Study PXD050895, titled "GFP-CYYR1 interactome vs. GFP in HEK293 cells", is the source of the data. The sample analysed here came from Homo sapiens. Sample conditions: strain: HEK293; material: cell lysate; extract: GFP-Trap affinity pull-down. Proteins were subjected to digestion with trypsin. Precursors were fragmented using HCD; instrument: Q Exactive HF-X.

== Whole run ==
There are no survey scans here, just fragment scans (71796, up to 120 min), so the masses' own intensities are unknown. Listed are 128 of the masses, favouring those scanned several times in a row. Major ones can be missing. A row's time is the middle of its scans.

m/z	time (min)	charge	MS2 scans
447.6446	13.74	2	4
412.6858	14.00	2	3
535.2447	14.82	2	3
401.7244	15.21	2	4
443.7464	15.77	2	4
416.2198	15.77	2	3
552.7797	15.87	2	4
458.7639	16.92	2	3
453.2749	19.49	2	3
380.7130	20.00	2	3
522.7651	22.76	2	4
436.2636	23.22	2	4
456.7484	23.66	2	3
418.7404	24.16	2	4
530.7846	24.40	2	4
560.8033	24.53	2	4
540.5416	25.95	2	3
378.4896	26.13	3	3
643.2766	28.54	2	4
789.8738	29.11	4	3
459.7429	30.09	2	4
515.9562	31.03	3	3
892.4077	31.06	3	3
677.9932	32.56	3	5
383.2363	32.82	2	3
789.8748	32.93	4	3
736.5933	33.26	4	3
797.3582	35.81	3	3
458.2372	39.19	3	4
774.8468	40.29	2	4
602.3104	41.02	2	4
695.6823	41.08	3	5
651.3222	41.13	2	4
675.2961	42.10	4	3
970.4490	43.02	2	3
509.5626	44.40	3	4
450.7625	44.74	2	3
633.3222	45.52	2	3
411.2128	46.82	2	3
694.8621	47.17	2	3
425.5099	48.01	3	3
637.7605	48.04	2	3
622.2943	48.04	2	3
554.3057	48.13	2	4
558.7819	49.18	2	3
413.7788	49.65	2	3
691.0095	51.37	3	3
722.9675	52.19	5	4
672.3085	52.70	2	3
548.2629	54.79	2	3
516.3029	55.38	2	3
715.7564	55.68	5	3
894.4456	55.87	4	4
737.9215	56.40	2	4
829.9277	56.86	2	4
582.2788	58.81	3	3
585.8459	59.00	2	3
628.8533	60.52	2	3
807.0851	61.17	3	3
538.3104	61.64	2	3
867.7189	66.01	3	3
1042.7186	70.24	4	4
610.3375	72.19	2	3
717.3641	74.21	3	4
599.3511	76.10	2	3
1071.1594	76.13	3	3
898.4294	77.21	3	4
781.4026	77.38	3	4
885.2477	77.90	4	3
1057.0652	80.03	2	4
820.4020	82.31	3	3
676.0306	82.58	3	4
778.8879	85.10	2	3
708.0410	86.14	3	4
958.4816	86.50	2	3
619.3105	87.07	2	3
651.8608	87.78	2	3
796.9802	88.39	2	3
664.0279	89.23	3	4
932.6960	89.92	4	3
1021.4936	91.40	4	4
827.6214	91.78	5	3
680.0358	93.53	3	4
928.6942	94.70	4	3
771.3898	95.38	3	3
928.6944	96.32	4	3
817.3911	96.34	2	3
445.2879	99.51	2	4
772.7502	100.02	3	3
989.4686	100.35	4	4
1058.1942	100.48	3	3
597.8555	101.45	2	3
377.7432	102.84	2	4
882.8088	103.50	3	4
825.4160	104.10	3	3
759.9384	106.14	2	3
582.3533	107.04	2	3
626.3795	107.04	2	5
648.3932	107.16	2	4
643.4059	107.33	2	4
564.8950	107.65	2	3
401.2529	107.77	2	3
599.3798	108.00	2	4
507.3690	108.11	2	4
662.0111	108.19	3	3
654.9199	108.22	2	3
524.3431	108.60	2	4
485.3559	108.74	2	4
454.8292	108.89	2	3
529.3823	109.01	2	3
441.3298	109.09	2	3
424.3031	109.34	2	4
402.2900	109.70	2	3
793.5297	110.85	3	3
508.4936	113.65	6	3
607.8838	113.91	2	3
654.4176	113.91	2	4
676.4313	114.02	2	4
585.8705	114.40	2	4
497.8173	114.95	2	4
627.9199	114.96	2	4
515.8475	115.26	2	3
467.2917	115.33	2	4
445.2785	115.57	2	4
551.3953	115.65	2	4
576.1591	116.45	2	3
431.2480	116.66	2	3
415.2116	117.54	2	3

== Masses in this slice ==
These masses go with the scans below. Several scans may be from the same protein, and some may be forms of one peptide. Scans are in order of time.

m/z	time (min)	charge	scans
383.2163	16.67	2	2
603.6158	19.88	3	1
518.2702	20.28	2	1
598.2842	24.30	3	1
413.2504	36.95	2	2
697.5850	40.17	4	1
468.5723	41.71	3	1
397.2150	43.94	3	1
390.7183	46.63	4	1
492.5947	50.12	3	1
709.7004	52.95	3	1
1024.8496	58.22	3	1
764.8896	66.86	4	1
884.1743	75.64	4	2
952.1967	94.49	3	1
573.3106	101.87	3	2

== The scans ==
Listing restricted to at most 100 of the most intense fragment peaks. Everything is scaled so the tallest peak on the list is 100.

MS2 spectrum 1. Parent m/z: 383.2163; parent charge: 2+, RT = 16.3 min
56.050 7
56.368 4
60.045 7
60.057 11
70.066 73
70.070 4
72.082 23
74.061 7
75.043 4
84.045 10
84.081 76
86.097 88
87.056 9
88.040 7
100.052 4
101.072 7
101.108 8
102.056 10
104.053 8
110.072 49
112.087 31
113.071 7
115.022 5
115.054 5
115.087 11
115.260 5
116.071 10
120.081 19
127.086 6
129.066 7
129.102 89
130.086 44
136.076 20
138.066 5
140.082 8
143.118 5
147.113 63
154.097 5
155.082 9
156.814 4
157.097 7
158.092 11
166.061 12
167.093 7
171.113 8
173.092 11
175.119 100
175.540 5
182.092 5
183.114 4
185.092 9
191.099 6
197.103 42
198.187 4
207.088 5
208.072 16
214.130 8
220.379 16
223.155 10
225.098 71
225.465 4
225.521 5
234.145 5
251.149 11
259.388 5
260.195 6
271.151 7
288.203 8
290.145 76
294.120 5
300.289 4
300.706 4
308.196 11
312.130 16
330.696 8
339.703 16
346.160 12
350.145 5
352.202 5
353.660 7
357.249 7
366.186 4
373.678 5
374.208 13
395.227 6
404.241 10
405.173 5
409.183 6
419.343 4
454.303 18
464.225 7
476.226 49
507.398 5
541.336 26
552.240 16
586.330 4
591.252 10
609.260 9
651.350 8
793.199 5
Ranked matches: {"SHSPPLK": 0.99}
Fragment assignments: 147.113 y1, 260.195 y2, 357.249 y3, 454.303 y4, 541.336 y5, 339.703 y6(2+), 225.098 b2, 312.130 b3, 409.183 b4, 129.102 y1-H2O, 130.086 y1-NH3, 330.696 y6-H2O(2+), 207.088 b2-H2O, 294.120 b3-H2O, 60.045 a1, 197.103 a2, 374.208 parent-H2O(2+), 308.196 int. PPL, 395.227 int. SPPL, 70.066 immonium P, 84.081 immonium K-NH3, 86.097 immonium L/I, 101.108 immonium K, 110.072 immonium H

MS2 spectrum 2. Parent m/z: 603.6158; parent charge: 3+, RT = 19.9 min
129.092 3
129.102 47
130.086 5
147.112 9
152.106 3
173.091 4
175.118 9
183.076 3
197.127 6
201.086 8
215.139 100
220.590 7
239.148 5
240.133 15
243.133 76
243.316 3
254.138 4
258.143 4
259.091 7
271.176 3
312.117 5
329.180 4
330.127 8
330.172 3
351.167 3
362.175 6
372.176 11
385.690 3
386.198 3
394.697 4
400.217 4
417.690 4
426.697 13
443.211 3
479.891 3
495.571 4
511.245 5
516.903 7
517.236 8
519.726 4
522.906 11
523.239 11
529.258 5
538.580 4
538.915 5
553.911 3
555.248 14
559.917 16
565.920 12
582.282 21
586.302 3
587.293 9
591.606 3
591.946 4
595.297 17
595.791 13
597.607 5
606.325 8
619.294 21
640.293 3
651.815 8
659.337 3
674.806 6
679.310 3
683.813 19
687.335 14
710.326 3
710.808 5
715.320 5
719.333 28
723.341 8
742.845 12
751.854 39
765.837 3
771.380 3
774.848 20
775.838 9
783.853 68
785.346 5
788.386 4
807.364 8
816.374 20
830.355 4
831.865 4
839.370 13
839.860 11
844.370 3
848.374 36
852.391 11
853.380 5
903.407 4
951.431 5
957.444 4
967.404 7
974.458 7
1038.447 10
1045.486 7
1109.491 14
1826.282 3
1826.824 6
Ranked matches: {"LEEAEKAADESERGM(ox)K": 0.99}
Fragment assignments: 147.112 y1, 351.167 y3, 254.138 y4(2+), 723.341 y6, 362.175 y6(2+), 852.391 y7, 426.697 y7(2+), 967.404 y8, 1038.447 y9, 519.726 y9(2+), 1109.491 y10, 555.248 y10(2+), 619.294 y11(2+), 683.813 y12(2+), 719.333 y13(2+), 479.891 y13(3+), 783.853 y14(2+), 522.906 y14(3+), 848.374 y15(2+), 565.920 y15(3+), 243.133 b2, 372.176 b3, 443.211 b4, 771.380 b7, 386.198 b7(2+), 957.444 b9, 831.865 b15(2+), 129.102 y1-H2O, 130.086 y1-NH3, 788.386 y7-CH4SO, 394.697 y7-CH4SO(2+), 417.690 y7-H2O(2+), 1045.486 y10-CH4SO, 587.293 y11-CH4SO(2+), 651.815 y12-CH4SO(2+), 674.806 y12-H2O(2+), 687.335 y13-CH4SO(2+), 710.326 y13-H2O(2+), 751.854 y14-CH4SO(2+), 774.848 y14-H2O(2+), 816.374 y15-CH4SO(2+), 839.370 y15-H2O(2+), 839.860 y15-NH3(2+), 215.139 a2, 582.282 parent-CH4SO(3+), 597.607 parent-H2O(3+), 173.091 int. EA-CO, 183.076 int. EA-H2O, 201.086 int. EA, 240.133 int. EK-H2O, 258.143 int. EK, 259.091 int. EE, 271.176 int. KAA, 312.117 int. EEA-H2O, 329.180 int. AEK, 330.127 int. EEA, 400.217 int. AEKA, 523.239 y14(3+) M+1

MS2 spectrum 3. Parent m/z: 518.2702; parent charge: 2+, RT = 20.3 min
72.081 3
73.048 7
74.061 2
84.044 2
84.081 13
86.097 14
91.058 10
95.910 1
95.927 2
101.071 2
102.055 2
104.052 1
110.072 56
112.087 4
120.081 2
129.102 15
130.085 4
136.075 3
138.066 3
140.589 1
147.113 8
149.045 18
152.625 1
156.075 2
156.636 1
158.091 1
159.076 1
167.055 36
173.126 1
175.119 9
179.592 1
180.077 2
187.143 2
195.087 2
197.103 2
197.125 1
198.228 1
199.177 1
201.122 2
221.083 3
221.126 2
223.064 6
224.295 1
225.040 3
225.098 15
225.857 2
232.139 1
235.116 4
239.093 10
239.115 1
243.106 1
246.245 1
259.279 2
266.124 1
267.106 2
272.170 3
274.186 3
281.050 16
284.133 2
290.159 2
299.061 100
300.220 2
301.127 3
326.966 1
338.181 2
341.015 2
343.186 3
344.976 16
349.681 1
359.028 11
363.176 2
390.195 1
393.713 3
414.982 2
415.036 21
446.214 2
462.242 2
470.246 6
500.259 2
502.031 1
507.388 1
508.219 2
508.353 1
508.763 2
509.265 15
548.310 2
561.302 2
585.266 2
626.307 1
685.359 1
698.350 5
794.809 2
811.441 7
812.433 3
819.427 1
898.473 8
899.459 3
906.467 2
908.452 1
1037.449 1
Ranked matches: {"HSILDTHGR": 0.99}
Fragment assignments: 175.119 y1, 232.139 y2, 470.246 y4, 585.266 y5, 698.350 y6, 349.681 y6(2+), 811.441 y7, 898.473 y8, 225.098 b2, 338.181 b3, 158.091 y1-NH3, 284.133 y5-H2O(2+), 197.103 a2, 509.265 parent-H2O(2+), 74.061 immonium T, 86.097 immonium L/I, 110.072 immonium H, 112.087 immonium R-NH3

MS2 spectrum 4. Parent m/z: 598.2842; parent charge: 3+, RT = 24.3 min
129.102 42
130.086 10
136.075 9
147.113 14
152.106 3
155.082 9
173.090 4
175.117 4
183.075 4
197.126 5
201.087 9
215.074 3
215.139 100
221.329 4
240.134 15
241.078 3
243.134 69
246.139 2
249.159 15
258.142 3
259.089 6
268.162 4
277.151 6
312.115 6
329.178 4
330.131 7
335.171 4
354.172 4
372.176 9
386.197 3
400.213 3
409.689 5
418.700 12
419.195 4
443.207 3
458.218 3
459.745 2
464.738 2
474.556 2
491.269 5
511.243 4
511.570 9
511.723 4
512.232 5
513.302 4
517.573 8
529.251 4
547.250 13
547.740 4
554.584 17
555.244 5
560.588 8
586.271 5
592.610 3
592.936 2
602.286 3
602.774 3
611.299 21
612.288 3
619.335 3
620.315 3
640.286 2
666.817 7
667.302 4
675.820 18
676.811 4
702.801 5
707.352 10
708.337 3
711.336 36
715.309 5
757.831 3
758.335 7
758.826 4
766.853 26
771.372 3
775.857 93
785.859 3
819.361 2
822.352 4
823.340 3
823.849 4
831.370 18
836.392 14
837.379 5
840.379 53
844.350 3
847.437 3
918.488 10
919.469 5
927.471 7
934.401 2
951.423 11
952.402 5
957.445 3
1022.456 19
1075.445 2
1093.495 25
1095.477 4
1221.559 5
Compared with scan 2, the neutral mass is about 15.99 Da lighter. The peaks in common include that scan's b2, b3, b4, b7(2+), b9 and y1. Shifted by that mass, divided by the ion's charge: scan 2's y3 to 335.171, y4(2+) to 246.139, y6 to 707.352, y6(2+) to 354.172, y7 to 836.392.
Ranked matches: {"LEEAEKAADESERGMK": 0.99}
Fragment assignments: 147.113 y1, 335.171 y3, 491.269 y4, 246.139 y4(2+), 620.315 y5, 707.352 y6, 354.172 y6(2+), 836.392 y7, 418.700 y7(2+), 951.423 y8, 1022.456 y9, 511.723 y9(2+), 1093.495 y10, 547.250 y10(2+), 611.299 y11(2+), 675.820 y12(2+), 711.336 y13(2+), 775.857 y14(2+), 517.573 y14(3+), 840.379 y15(2+), 560.588 y15(3+), 243.134 b2, 372.176 b3, 443.207 b4, 386.197 b7(2+), 957.445 b9, 758.335 b14(2+), 129.102 y1-H2O, 130.086 y1-NH3, 819.361 y7-NH3, 409.689 y7-H2O(2+), 934.401 y8-NH3, 602.286 y11-H2O(2+), 602.774 y11-NH3(2+), 666.817 y12-H2O(2+), 667.302 y12-NH3(2+), 766.853 y14-H2O(2+), 831.370 y15-H2O(2+), 215.139 a2, 592.610 parent-NH3(3+), 173.090 int. EA-CO, 183.075 int. EA-H2O, 201.087 int. EA, 240.134 int. EK-H2O, 258.142 int. EK, 329.178 int. AEK, 330.131 int. EEA

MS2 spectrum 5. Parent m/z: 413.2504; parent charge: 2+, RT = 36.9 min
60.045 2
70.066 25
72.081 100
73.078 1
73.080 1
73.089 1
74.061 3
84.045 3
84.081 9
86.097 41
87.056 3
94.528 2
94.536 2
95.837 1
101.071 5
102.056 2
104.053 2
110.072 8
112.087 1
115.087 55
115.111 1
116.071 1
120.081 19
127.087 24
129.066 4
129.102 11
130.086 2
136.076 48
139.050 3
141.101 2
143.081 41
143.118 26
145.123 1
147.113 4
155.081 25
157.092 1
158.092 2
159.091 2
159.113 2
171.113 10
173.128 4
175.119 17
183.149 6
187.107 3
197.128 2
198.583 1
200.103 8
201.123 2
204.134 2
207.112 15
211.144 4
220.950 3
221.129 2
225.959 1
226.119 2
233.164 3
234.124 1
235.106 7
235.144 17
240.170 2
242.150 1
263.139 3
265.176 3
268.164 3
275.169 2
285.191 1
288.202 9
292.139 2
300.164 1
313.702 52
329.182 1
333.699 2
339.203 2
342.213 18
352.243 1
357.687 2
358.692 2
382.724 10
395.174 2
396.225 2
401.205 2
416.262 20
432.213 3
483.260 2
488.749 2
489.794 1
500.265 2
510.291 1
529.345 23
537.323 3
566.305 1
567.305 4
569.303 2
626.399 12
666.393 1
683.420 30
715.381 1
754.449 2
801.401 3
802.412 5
Ranked matches: {"AAGPLQLR": 0.99}
Fragment assignments: 175.119 y1, 288.202 y2, 416.262 y3, 529.345 y4, 265.176 y4(2+), 626.399 y5, 313.702 y5(2+), 683.420 y6, 342.213 y6(2+), 754.449 y7, 143.081 b2, 200.103 b3, 158.092 y1-NH3, 666.393 y6-NH3, 333.699 y6-NH3(2+), 115.087 a2, 127.087 int. GP-CO, 129.066 int. AG, 155.081 int. GP, 183.149 int. PL-CO, 211.144 int. PL, 226.119 int. AGP, 242.150 int. LQ, 268.164 int. GPL, 339.203 int. PLQ, 396.225 int. GPLQ, 70.066 immonium P, 84.045 immonium Q-NH3, 86.097 immonium L/I, 101.071 immonium Q, 112.087 immonium R-NH3

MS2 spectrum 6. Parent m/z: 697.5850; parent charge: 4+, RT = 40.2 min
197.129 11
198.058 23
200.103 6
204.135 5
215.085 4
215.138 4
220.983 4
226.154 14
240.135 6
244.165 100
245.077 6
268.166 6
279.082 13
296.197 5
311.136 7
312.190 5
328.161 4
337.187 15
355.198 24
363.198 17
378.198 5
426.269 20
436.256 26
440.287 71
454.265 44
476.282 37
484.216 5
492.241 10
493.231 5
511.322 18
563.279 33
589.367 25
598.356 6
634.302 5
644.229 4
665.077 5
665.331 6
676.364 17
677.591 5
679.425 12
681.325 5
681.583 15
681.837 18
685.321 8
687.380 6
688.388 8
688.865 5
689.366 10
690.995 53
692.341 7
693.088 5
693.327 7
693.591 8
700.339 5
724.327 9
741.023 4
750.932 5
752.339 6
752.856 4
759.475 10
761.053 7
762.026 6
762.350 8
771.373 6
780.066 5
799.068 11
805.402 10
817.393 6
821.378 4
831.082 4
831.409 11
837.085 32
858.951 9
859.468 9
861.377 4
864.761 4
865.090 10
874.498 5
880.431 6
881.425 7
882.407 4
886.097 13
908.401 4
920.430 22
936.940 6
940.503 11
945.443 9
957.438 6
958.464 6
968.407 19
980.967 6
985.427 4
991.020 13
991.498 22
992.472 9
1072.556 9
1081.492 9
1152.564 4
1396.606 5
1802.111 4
Ranked matches: {"MM(ox)NGGHYTYSENRVEKDGLILTSR": 0.55, "M(ox)MNGGHYTYSENRVEKDGLILTSR": 0.45}
Positional isomers that this scan does not fully resolve.
Fragment assignments (top candidate): 363.198 y3, 476.282 y4, 589.367 y5, 759.475 y7, 874.498 y8, 750.932 y13(2+), 858.951 y15(2+), 940.503 y16(2+), 991.020 y17(2+), 1072.556 y18(2+), 761.053 y19(3+), 780.066 y20(3+), 799.068 y21(3+), 837.085 y22(3+), 886.097 y23(3+), 279.082 b2, 644.229 b6, 215.085 b2-CH4SO, 681.583 parent-CH4SO(4+), 693.088 parent-H2O(4+), 693.327 parent-NH3(4+), 681.837 parent-CH4SO(4+) M+1

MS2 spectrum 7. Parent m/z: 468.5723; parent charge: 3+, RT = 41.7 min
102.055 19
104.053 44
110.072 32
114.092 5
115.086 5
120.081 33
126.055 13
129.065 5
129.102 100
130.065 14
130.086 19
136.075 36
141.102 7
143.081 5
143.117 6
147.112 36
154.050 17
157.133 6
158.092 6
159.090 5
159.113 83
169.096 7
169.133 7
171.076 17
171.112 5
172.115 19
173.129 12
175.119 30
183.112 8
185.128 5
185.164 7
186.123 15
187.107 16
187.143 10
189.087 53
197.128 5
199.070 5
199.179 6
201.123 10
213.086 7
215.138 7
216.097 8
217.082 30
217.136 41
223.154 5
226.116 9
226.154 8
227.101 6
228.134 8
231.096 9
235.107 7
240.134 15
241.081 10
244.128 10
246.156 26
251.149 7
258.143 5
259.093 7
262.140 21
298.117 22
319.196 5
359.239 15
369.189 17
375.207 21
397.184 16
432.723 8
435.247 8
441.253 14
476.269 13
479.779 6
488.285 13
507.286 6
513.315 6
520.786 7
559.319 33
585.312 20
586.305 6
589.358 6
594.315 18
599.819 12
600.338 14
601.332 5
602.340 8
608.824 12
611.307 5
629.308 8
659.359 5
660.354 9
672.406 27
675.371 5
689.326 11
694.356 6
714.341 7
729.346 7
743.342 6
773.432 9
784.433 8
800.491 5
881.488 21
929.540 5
Ranked matches: {"SEEEEKLAELAR": 0.99}
Fragment assignments: 175.119 y1, 246.156 y2, 359.239 y3, 488.285 y4, 559.319 y5, 672.406 y6, 800.491 y7, 929.540 y8, 594.315 y10(2+), 217.082 b2, 158.092 y1-NH3, 520.786 y9-H2O(2+), 585.312 y10-H2O(2+), 199.070 b2-H2O, 189.087 a2, 102.055 immonium E

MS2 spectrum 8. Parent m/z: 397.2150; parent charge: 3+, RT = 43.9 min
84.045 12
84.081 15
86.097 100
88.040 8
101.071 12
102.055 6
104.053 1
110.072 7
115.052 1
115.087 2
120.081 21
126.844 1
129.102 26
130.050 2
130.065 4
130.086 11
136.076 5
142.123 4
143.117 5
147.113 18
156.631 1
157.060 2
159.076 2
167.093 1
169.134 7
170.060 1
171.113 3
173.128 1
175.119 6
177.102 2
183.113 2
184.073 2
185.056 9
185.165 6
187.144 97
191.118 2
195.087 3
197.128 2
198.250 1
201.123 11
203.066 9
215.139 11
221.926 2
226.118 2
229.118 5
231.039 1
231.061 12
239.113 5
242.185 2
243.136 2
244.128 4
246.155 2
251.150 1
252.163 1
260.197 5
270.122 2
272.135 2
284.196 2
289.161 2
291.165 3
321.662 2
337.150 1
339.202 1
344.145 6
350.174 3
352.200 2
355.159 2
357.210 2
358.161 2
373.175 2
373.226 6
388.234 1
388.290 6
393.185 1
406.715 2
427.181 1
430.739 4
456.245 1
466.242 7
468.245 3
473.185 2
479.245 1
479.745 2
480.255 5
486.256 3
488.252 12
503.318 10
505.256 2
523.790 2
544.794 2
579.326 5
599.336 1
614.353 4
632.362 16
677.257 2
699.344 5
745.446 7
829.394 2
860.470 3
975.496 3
Ranked matches: {"TIDDLEDKLK": 0.99}
Fragment assignments: 147.113 y1, 260.197 y2, 388.290 y3, 503.318 y4, 252.163 y4(2+), 632.362 y5, 745.446 y6, 373.226 y6(2+), 860.470 y7, 430.739 y7(2+), 975.496 y8, 488.252 y8(2+), 544.794 y9(2+), 215.139 b2, 129.102 y1-H2O, 130.086 y1-NH3, 242.185 y2-H2O, 614.353 y5-H2O, 479.245 y8-H2O(2+), 197.128 b2-H2O, 427.181 b4-H2O, 187.144 a2, 201.123 int. ID-CO, 203.066 int. DD-CO, 229.118 int. ID, 231.061 int. DD, 243.136 int. LE, 244.128 int. DK, 344.145 int. IDD, 357.210 int. DKL, 358.161 int. DLE, 473.185 int. DDLE, 486.256 int. LEDK, 84.045 immonium E-H2O, 84.081 immonium K-NH3, 86.097 immonium L/I, 88.040 immonium D, 102.055 immonium E

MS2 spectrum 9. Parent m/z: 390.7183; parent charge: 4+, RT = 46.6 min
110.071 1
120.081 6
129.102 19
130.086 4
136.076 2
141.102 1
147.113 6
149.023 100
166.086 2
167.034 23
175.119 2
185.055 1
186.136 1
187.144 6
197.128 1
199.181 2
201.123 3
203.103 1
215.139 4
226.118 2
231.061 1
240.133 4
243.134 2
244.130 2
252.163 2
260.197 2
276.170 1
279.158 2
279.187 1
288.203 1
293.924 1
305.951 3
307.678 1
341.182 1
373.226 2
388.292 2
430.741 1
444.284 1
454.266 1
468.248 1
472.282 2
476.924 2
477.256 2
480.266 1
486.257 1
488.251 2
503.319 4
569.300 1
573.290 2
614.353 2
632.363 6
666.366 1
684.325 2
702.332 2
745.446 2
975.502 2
Compared with scan 8, this peptide measures about 370.22 Da heavier. The peaks in common include that scan's y4, y4(2+), y5, y6, y6(2+), y7(2+), y8 and y8(2+).
Ranked matches: {"LEKTIDDLEDKLK": 0.99}
Fragment assignments: 147.113 y1, 260.197 y2, 388.292 y3, 503.319 y4, 252.163 y4(2+), 632.363 y5, 745.446 y6, 373.226 y6(2+), 430.741 y7(2+), 975.502 y8, 488.251 y8(2+), 243.134 b2, 129.102 y1-H2O, 130.086 y1-NH3, 186.136 y3-NH3(2+), 614.353 y5-H2O, 307.678 y5-H2O(2+), 454.266 b4-H2O, 215.139 a2

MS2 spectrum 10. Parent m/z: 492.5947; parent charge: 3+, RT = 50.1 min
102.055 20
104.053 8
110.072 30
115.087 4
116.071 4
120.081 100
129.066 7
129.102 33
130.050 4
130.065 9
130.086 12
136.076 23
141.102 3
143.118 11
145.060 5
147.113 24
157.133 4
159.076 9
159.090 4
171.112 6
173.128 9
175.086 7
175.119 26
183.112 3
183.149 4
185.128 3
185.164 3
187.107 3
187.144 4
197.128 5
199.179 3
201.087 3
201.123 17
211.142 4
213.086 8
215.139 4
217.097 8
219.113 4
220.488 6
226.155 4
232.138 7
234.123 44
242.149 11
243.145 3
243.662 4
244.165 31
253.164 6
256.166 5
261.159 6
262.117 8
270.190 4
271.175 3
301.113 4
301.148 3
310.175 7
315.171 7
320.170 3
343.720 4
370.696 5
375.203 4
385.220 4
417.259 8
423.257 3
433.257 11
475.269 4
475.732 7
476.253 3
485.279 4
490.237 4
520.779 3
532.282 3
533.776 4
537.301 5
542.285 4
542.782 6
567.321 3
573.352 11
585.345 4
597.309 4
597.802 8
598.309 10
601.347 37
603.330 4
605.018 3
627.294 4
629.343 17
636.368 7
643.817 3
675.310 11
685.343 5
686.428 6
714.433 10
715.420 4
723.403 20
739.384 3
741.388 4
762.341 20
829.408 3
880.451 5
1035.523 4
Ranked matches: {"YRLPALSGQDMPK": 0.99}
Fragment assignments: 147.113 y1, 244.165 y2, 375.203 y3, 490.237 y4, 675.310 y6, 762.341 y7, 320.170 b2, 433.257 b3, 601.347 b5, 714.433 b6, 129.102 y1-H2O, 130.086 y1-NH3, 226.155 y2-H2O, 542.285 b10-H2O(2+), 542.782 b10-NH3(2+), 573.352 a5, 301.113 int. GQD, 104.053 immonium M, 136.076 immonium Y

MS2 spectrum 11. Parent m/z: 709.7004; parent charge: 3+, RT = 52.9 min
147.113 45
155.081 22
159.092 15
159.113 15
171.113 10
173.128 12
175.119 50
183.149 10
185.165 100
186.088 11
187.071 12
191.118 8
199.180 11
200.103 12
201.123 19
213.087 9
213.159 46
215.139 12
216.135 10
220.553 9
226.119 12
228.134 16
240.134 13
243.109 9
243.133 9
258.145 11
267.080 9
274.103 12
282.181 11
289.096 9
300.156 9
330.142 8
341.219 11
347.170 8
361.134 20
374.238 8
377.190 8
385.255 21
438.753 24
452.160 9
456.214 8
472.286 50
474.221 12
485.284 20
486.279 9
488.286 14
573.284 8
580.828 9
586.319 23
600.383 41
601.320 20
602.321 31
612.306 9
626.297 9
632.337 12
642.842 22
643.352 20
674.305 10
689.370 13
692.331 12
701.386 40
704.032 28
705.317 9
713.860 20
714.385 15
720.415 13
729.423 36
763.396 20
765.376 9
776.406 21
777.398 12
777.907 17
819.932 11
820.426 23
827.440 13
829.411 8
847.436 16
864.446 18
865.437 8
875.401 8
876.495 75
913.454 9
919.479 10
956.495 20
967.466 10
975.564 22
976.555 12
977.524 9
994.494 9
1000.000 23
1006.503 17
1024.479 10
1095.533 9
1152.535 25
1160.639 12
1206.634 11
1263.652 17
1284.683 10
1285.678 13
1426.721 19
Ranked matches: {"KSSGEIVYCGQVFEKSPLR": 0.99}
Fragment assignments: 175.119 y1, 385.255 y3, 472.286 y4, 600.383 y5, 729.423 y6, 876.495 y7, 438.753 y7(2+), 975.564 y8, 488.286 y8(2+), 1160.639 y10, 580.828 y10(2+), 1263.652 y11, 632.337 y11(2+), 1426.721 y12, 713.860 y12(2+), 763.396 y13(2+), 819.932 y14(2+), 956.495 y17(2+), 1000.000 y18(2+), 216.135 b2, 602.321 b6, 701.386 b7, 864.446 b8, 967.466 b9, 1024.479 b10, 1152.535 b11, 626.297 b12(2+), 228.134 y4-NH3(2+), 704.032 parent-NH3(3+), 185.165 int. IV-CO, 186.088 int. GQ, 187.071 int. GE, 213.159 int. IV, 215.139 int. EI-CO, 240.134 int. EK-H2O, 243.133 int. EI, 258.145 int. EK, 267.080 int. YC, 274.103 int. SGE, 289.096 int. CGQ, 300.156 int. GEI, 361.134 int. SSGE, 452.160 int. YCGQ

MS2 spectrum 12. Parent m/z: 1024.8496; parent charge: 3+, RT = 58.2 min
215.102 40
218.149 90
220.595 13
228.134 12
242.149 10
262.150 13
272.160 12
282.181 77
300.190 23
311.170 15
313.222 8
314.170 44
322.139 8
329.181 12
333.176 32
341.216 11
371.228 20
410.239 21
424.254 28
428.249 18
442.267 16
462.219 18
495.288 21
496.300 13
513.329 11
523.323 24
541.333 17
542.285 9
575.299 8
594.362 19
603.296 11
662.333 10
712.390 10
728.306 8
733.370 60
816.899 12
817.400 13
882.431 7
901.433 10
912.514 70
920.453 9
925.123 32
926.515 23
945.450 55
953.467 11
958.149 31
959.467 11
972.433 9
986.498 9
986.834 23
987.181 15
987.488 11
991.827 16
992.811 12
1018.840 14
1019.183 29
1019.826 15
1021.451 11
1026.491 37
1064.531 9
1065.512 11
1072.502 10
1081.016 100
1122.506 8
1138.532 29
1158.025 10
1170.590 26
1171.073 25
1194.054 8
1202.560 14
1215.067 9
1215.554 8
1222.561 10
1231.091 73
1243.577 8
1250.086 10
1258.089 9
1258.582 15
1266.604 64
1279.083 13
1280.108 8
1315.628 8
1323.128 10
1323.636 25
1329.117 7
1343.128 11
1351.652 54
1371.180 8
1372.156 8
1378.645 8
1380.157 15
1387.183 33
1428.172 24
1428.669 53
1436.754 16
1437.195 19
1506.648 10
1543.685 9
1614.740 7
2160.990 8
Ranked matches: {"VTVAGLAGKDP(ox)VQCSRDVVICPDASLEDAK": 0.65, "anything else": 0.35}
Fragment assignments: 218.149 y2, 333.176 y3, 462.219 y4, 575.299 y5, 662.333 y6, 733.370 y7, 945.450 y9, 2160.990 y20, 1081.016 y20(2+), 1138.532 y21(2+), 1202.560 y22(2+), 1231.091 y23(2+), 1266.604 y24(2+), 1323.128 y25(2+), 1351.652 y26(2+), 1387.183 y27(2+), 925.123 y27(3+), 991.827 y29(3+), 300.190 b3, 371.228 b4, 428.249 b5, 541.333 b6, 912.514 b10, 1064.531 b21(2+), 1170.590 b23(2+), 1243.577 y12-NH3, 1072.502 y20-NH3(2+), 1194.054 y22-NH3(2+), 1222.561 y23-NH3(2+), 1258.089 y24-NH3(2+), 1343.128 y26-NH3(2+), 1378.645 y27-NH3(2+), 282.181 b3-H2O, 410.239 b5-H2O, 523.323 b6-H2O, 594.362 b7-H2O, 1018.840 parent-H2O(3+), 1019.183 parent-NH3(3+), 215.102 int. DV, 228.134 int. VQ, 242.149 int. AGL, 272.160 int. TVA, 314.170 int. DVV, 329.181 int. TVAG, 341.216 int. VAGL, 1258.582 y24-NH3(2+) M+1, 1323.636 y25(2+) M+1

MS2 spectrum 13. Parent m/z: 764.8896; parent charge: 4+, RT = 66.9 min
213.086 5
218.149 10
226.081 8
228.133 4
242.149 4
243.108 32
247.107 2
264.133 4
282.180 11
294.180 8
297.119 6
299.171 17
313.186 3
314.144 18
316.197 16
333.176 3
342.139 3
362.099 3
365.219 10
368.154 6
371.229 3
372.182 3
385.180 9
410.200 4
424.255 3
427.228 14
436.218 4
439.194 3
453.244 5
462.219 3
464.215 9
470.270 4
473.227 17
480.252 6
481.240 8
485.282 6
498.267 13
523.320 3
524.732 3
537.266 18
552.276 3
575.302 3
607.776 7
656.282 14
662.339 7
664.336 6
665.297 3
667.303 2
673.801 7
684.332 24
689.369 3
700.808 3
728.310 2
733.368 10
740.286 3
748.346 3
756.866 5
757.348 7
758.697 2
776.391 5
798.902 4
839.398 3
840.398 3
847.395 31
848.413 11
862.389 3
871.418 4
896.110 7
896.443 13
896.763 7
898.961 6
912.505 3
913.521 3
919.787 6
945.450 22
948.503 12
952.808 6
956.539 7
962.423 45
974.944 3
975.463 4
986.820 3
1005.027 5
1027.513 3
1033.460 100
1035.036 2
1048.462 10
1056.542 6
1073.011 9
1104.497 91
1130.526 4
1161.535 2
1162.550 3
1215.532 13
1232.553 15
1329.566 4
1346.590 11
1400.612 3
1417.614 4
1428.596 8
Ranked matches: {"VTVAGLAGKDPVQCSRDVVICPDASLEDAK": 0.99}
Fragment assignments: 218.149 y2, 333.176 y3, 462.219 y4, 575.302 y5, 662.339 y6, 733.368 y7, 848.413 y8, 945.450 y9, 473.227 y9(2+), 1048.462 y10, 524.732 y10(2+), 1161.535 y11, 974.944 y18(2+), 1073.011 y20(2+), 1130.526 y21(2+), 839.398 y24(3+), 896.110 y26(3+), 919.787 y27(3+), 952.808 y28(3+), 371.229 b4, 912.505 b10, 898.961 b18(2+), 948.503 b19(2+), 1005.027 b20(2+), 1056.542 b21(2+), 282.180 b3-H2O, 523.320 b6-H2O, 228.133 int. VAG, 242.149 int. AGL, 313.186 int. AGLA, 470.270 int. RDVV, 896.443 y26(3+) M+1
Likely interfering peptide: LANQAADYFGDAFK [z=2] - 294.180 y2, 299.171 b3, 365.219 y3, 427.228 b4, 498.267 b5, 537.266 y5, 684.332 b7, 847.395 b8, 962.423 y8, 1033.460 y9, 1104.497 y10, 1232.553 y11, 1346.590 y12

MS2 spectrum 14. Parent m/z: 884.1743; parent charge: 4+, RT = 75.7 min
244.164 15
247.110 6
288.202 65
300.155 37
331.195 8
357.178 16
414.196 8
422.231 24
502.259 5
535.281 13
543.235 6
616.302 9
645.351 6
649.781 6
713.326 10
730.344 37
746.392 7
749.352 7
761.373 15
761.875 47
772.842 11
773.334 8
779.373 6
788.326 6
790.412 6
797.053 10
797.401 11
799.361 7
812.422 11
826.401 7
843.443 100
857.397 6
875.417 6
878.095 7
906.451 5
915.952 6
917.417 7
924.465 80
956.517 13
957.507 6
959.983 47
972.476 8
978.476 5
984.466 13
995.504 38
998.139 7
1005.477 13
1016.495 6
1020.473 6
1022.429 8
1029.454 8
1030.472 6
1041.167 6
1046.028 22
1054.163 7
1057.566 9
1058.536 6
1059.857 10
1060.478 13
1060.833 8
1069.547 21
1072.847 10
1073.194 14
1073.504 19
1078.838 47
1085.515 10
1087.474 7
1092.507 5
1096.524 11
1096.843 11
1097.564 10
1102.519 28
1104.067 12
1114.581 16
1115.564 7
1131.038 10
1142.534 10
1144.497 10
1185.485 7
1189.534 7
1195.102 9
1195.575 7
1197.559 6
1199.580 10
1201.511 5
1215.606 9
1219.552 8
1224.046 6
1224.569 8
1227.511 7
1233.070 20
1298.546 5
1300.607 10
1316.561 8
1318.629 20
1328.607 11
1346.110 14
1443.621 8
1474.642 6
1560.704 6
Ranked matches: {"(ac)-SVAGGEIRGDTGGEDTAAPGRFSFSPEPTLEDIR": 0.99}
Fragment assignments: 288.202 y2, 645.351 y5, 746.392 y6, 843.443 y7, 422.231 y7(2+), 1069.547 y9, 535.281 y9(2+), 924.465 y16(2+), 959.983 y17(2+), 995.504 y18(2+), 1046.028 y19(2+), 1059.857 y30(3+), 1078.838 y31(3+), 1102.519 y32(3+), 300.155 b3, 357.178 b4, 414.196 b5, 543.235 b6, 812.422 b8, 984.466 b10, 1085.515 b11, 1142.534 b12, 1199.580 b13, 1328.607 b14, 1443.621 b15, 772.842 b16(2+), 1189.534 b24(2+), 1233.070 b25(2+), 1346.110 b27(2+), 915.952 y16-NH3(2+), 713.326 b15-H2O(2+), 799.361 b17-H2O(2+), 1224.046 b25-H2O(2+), 1224.569 b25-NH3(2+), 1300.607 a14

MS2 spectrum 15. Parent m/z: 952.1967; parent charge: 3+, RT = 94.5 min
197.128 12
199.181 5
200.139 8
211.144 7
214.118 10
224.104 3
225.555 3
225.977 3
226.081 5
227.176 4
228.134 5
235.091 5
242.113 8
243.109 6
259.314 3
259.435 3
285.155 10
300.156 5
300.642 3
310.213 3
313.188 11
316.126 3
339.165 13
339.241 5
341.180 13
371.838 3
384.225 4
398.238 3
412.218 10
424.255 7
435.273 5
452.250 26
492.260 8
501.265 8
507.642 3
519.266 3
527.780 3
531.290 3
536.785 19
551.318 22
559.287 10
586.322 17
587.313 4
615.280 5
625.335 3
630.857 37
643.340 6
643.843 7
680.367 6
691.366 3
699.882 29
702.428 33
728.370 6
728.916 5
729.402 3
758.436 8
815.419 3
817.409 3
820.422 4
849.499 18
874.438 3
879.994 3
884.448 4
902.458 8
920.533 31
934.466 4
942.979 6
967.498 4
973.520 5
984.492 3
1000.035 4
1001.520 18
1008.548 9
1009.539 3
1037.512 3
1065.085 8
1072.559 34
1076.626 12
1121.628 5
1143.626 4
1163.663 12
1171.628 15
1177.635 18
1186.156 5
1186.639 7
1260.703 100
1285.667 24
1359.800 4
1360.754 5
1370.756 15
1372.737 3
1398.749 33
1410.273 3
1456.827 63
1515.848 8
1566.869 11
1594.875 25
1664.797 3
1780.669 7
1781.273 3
Ranked matches: {"IIERDTSSVAVNLPVPSGVAFPAVFLR": 0.99}
Fragment assignments: 435.273 y3, 702.428 y6, 849.499 y7, 920.533 y8, 1076.626 y10, 1163.663 y11, 1260.703 y12, 630.857 y12(2+), 1456.827 y14, 728.916 y14(2+), 227.176 b2, 815.419 b7, 902.458 b8, 1001.520 b9, 501.265 b9(2+), 1072.559 b10, 536.785 b10(2+), 1171.628 b11, 586.322 b11(2+), 1285.667 b12, 643.340 b12(2+), 1398.749 b13, 699.882 b13(2+), 1594.875 b15, 452.250 y8-NH3(2+), 884.448 b8-H2O, 984.492 b9-NH3, 492.260 b9-H2O(2+), 527.780 b10-H2O(2+), 691.366 b13-NH3(2+), 199.181 a2, 1143.626 a11, 1370.756 a13, 197.128 int. PV, 200.139 int. NL-CO, 211.144 int. LP, 214.118 int. VN, 224.104 int. PSG-H2O, 228.134 int. NL, 242.113 int. PSG, 285.155 int. AVN, 310.213 int. LPV, 341.180 int. VPSG, 384.225 int. VAVN, 398.238 int. AVNL, 412.218 int. PSGVA, 424.255 int. VNLP, 559.287 int. PSGVAF, 643.843 b12(2+) M+1
Likely interfering peptide: IGEWELIQESGVPLKPLFGPGYTGIR [z=3] - 300.156 b3, 615.280 b5, 967.498 y9, 1177.635 y11

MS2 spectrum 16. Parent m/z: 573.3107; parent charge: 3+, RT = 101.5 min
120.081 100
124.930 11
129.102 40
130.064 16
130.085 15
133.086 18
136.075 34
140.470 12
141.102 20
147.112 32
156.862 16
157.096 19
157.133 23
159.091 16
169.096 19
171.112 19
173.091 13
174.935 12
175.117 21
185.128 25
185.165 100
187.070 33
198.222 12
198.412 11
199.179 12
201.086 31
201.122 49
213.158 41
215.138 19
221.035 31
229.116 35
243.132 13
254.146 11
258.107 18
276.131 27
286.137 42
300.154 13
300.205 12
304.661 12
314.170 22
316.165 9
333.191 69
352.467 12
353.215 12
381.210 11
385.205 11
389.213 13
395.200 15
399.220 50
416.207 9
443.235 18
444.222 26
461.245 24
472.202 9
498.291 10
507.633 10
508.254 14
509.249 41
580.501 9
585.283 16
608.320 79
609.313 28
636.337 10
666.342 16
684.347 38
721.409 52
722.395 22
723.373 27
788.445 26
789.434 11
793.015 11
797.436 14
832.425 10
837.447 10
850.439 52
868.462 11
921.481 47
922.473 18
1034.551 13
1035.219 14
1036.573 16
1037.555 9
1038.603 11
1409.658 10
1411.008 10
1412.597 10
Ranked matches: {"LVGEVGELAELFQWK": 0.99}
Fragment assignments: 147.112 y1, 333.191 y2, 461.245 y3, 608.320 y4, 304.661 y4(2+), 721.409 y5, 850.439 y6, 921.481 y7, 1034.551 y8, 213.158 b2, 399.220 b4, 498.291 b5, 684.347 b7, 797.436 b8, 868.462 b9, 129.102 y1-H2O, 130.085 y1-NH3, 316.165 y2-NH3, 443.235 y3-H2O, 444.222 y3-NH3, 832.425 y6-H2O, 381.210 b4-H2O, 666.342 b7-H2O, 185.165 a2, 157.096 int. VG, 157.133 int. LA-CO, 173.091 int. AE-CO, 185.128 int. LA, 187.070 int. GE, 201.086 int. AE, 201.122 int. EV-CO, 215.138 int. EL-CO, 229.116 int. EV, 243.132 int. EL, 276.131 int. FQ, 286.137 int. VGE, 300.154 int. GEL, 314.170 int. ELA, 385.205 int. VGEV, 389.213 int. LFQ, 120.081 immonium F, 159.091 immonium W

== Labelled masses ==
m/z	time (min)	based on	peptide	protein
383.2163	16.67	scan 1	SHSPPLK	PRUNE1
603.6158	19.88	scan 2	LEEAEKAADESERGM(ox)K	TPM3 (or a close relative)
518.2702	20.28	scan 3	HSILDTHGR	ARPIN
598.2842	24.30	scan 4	LEEAEKAADESERGMK	TPM3 (or a close relative)
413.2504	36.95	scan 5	AAGPLQLR	PSMB1
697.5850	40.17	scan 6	MM(ox)NGGHYTYSENRVEKDGLILTSR (site uncertain)	PARK7
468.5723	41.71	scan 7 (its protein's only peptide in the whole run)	SEEEEKLAELAR	HAUS7 (rests on one peptide)
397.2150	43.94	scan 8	TIDDLEDKLK	TPM3
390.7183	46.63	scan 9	LEKTIDDLEDKLK	TPM3
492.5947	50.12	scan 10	YRLPALSGQDMPK	MAP7D2
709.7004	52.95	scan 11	KSSGEIVYCGQVFEKSPLR	RPL18A
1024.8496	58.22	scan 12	VTVAGLAGKDP(ox)VQCSRDVVICPDASLEDAK (uncertain)	PARK7, if the peptide is right
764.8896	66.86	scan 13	VTVAGLAGKDPVQCSRDVVICPDASLEDAK	PARK7
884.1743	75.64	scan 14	(ac)-SVAGGEIRGDTGGEDTAAPGRFSFSPEPTLEDIR	DCTPP1
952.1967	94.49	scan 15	IIERDTSSVAVNLPVPSGVAFPAVFLR	RPAP1
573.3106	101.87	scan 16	LVGEVGELAELFQWK	DCTPP1

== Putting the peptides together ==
- Scans 2, 4, 8 and 9: 3 peptides of Isoform 2 of Tropomyosin alpha-3 chain (TPM3, P06753-2). These scans cover residues 77-92 and 213-225 of its 248 residues. 1 of the peptides could also come from a close relative.
- Scans 6 and 13: 2 peptides of Parkinson disease protein 7 (PARK7, Q99497). These scans cover residues 33-62 and 133-156 of its 189 residues. Scan 12 may belong here too.
- Scans 14 and 16: 2 peptides of dCTP pyrophosphatase 1 (DCTPP1, Q9H773). These scans cover residues 2-35 and 60-74 of its 170 residues.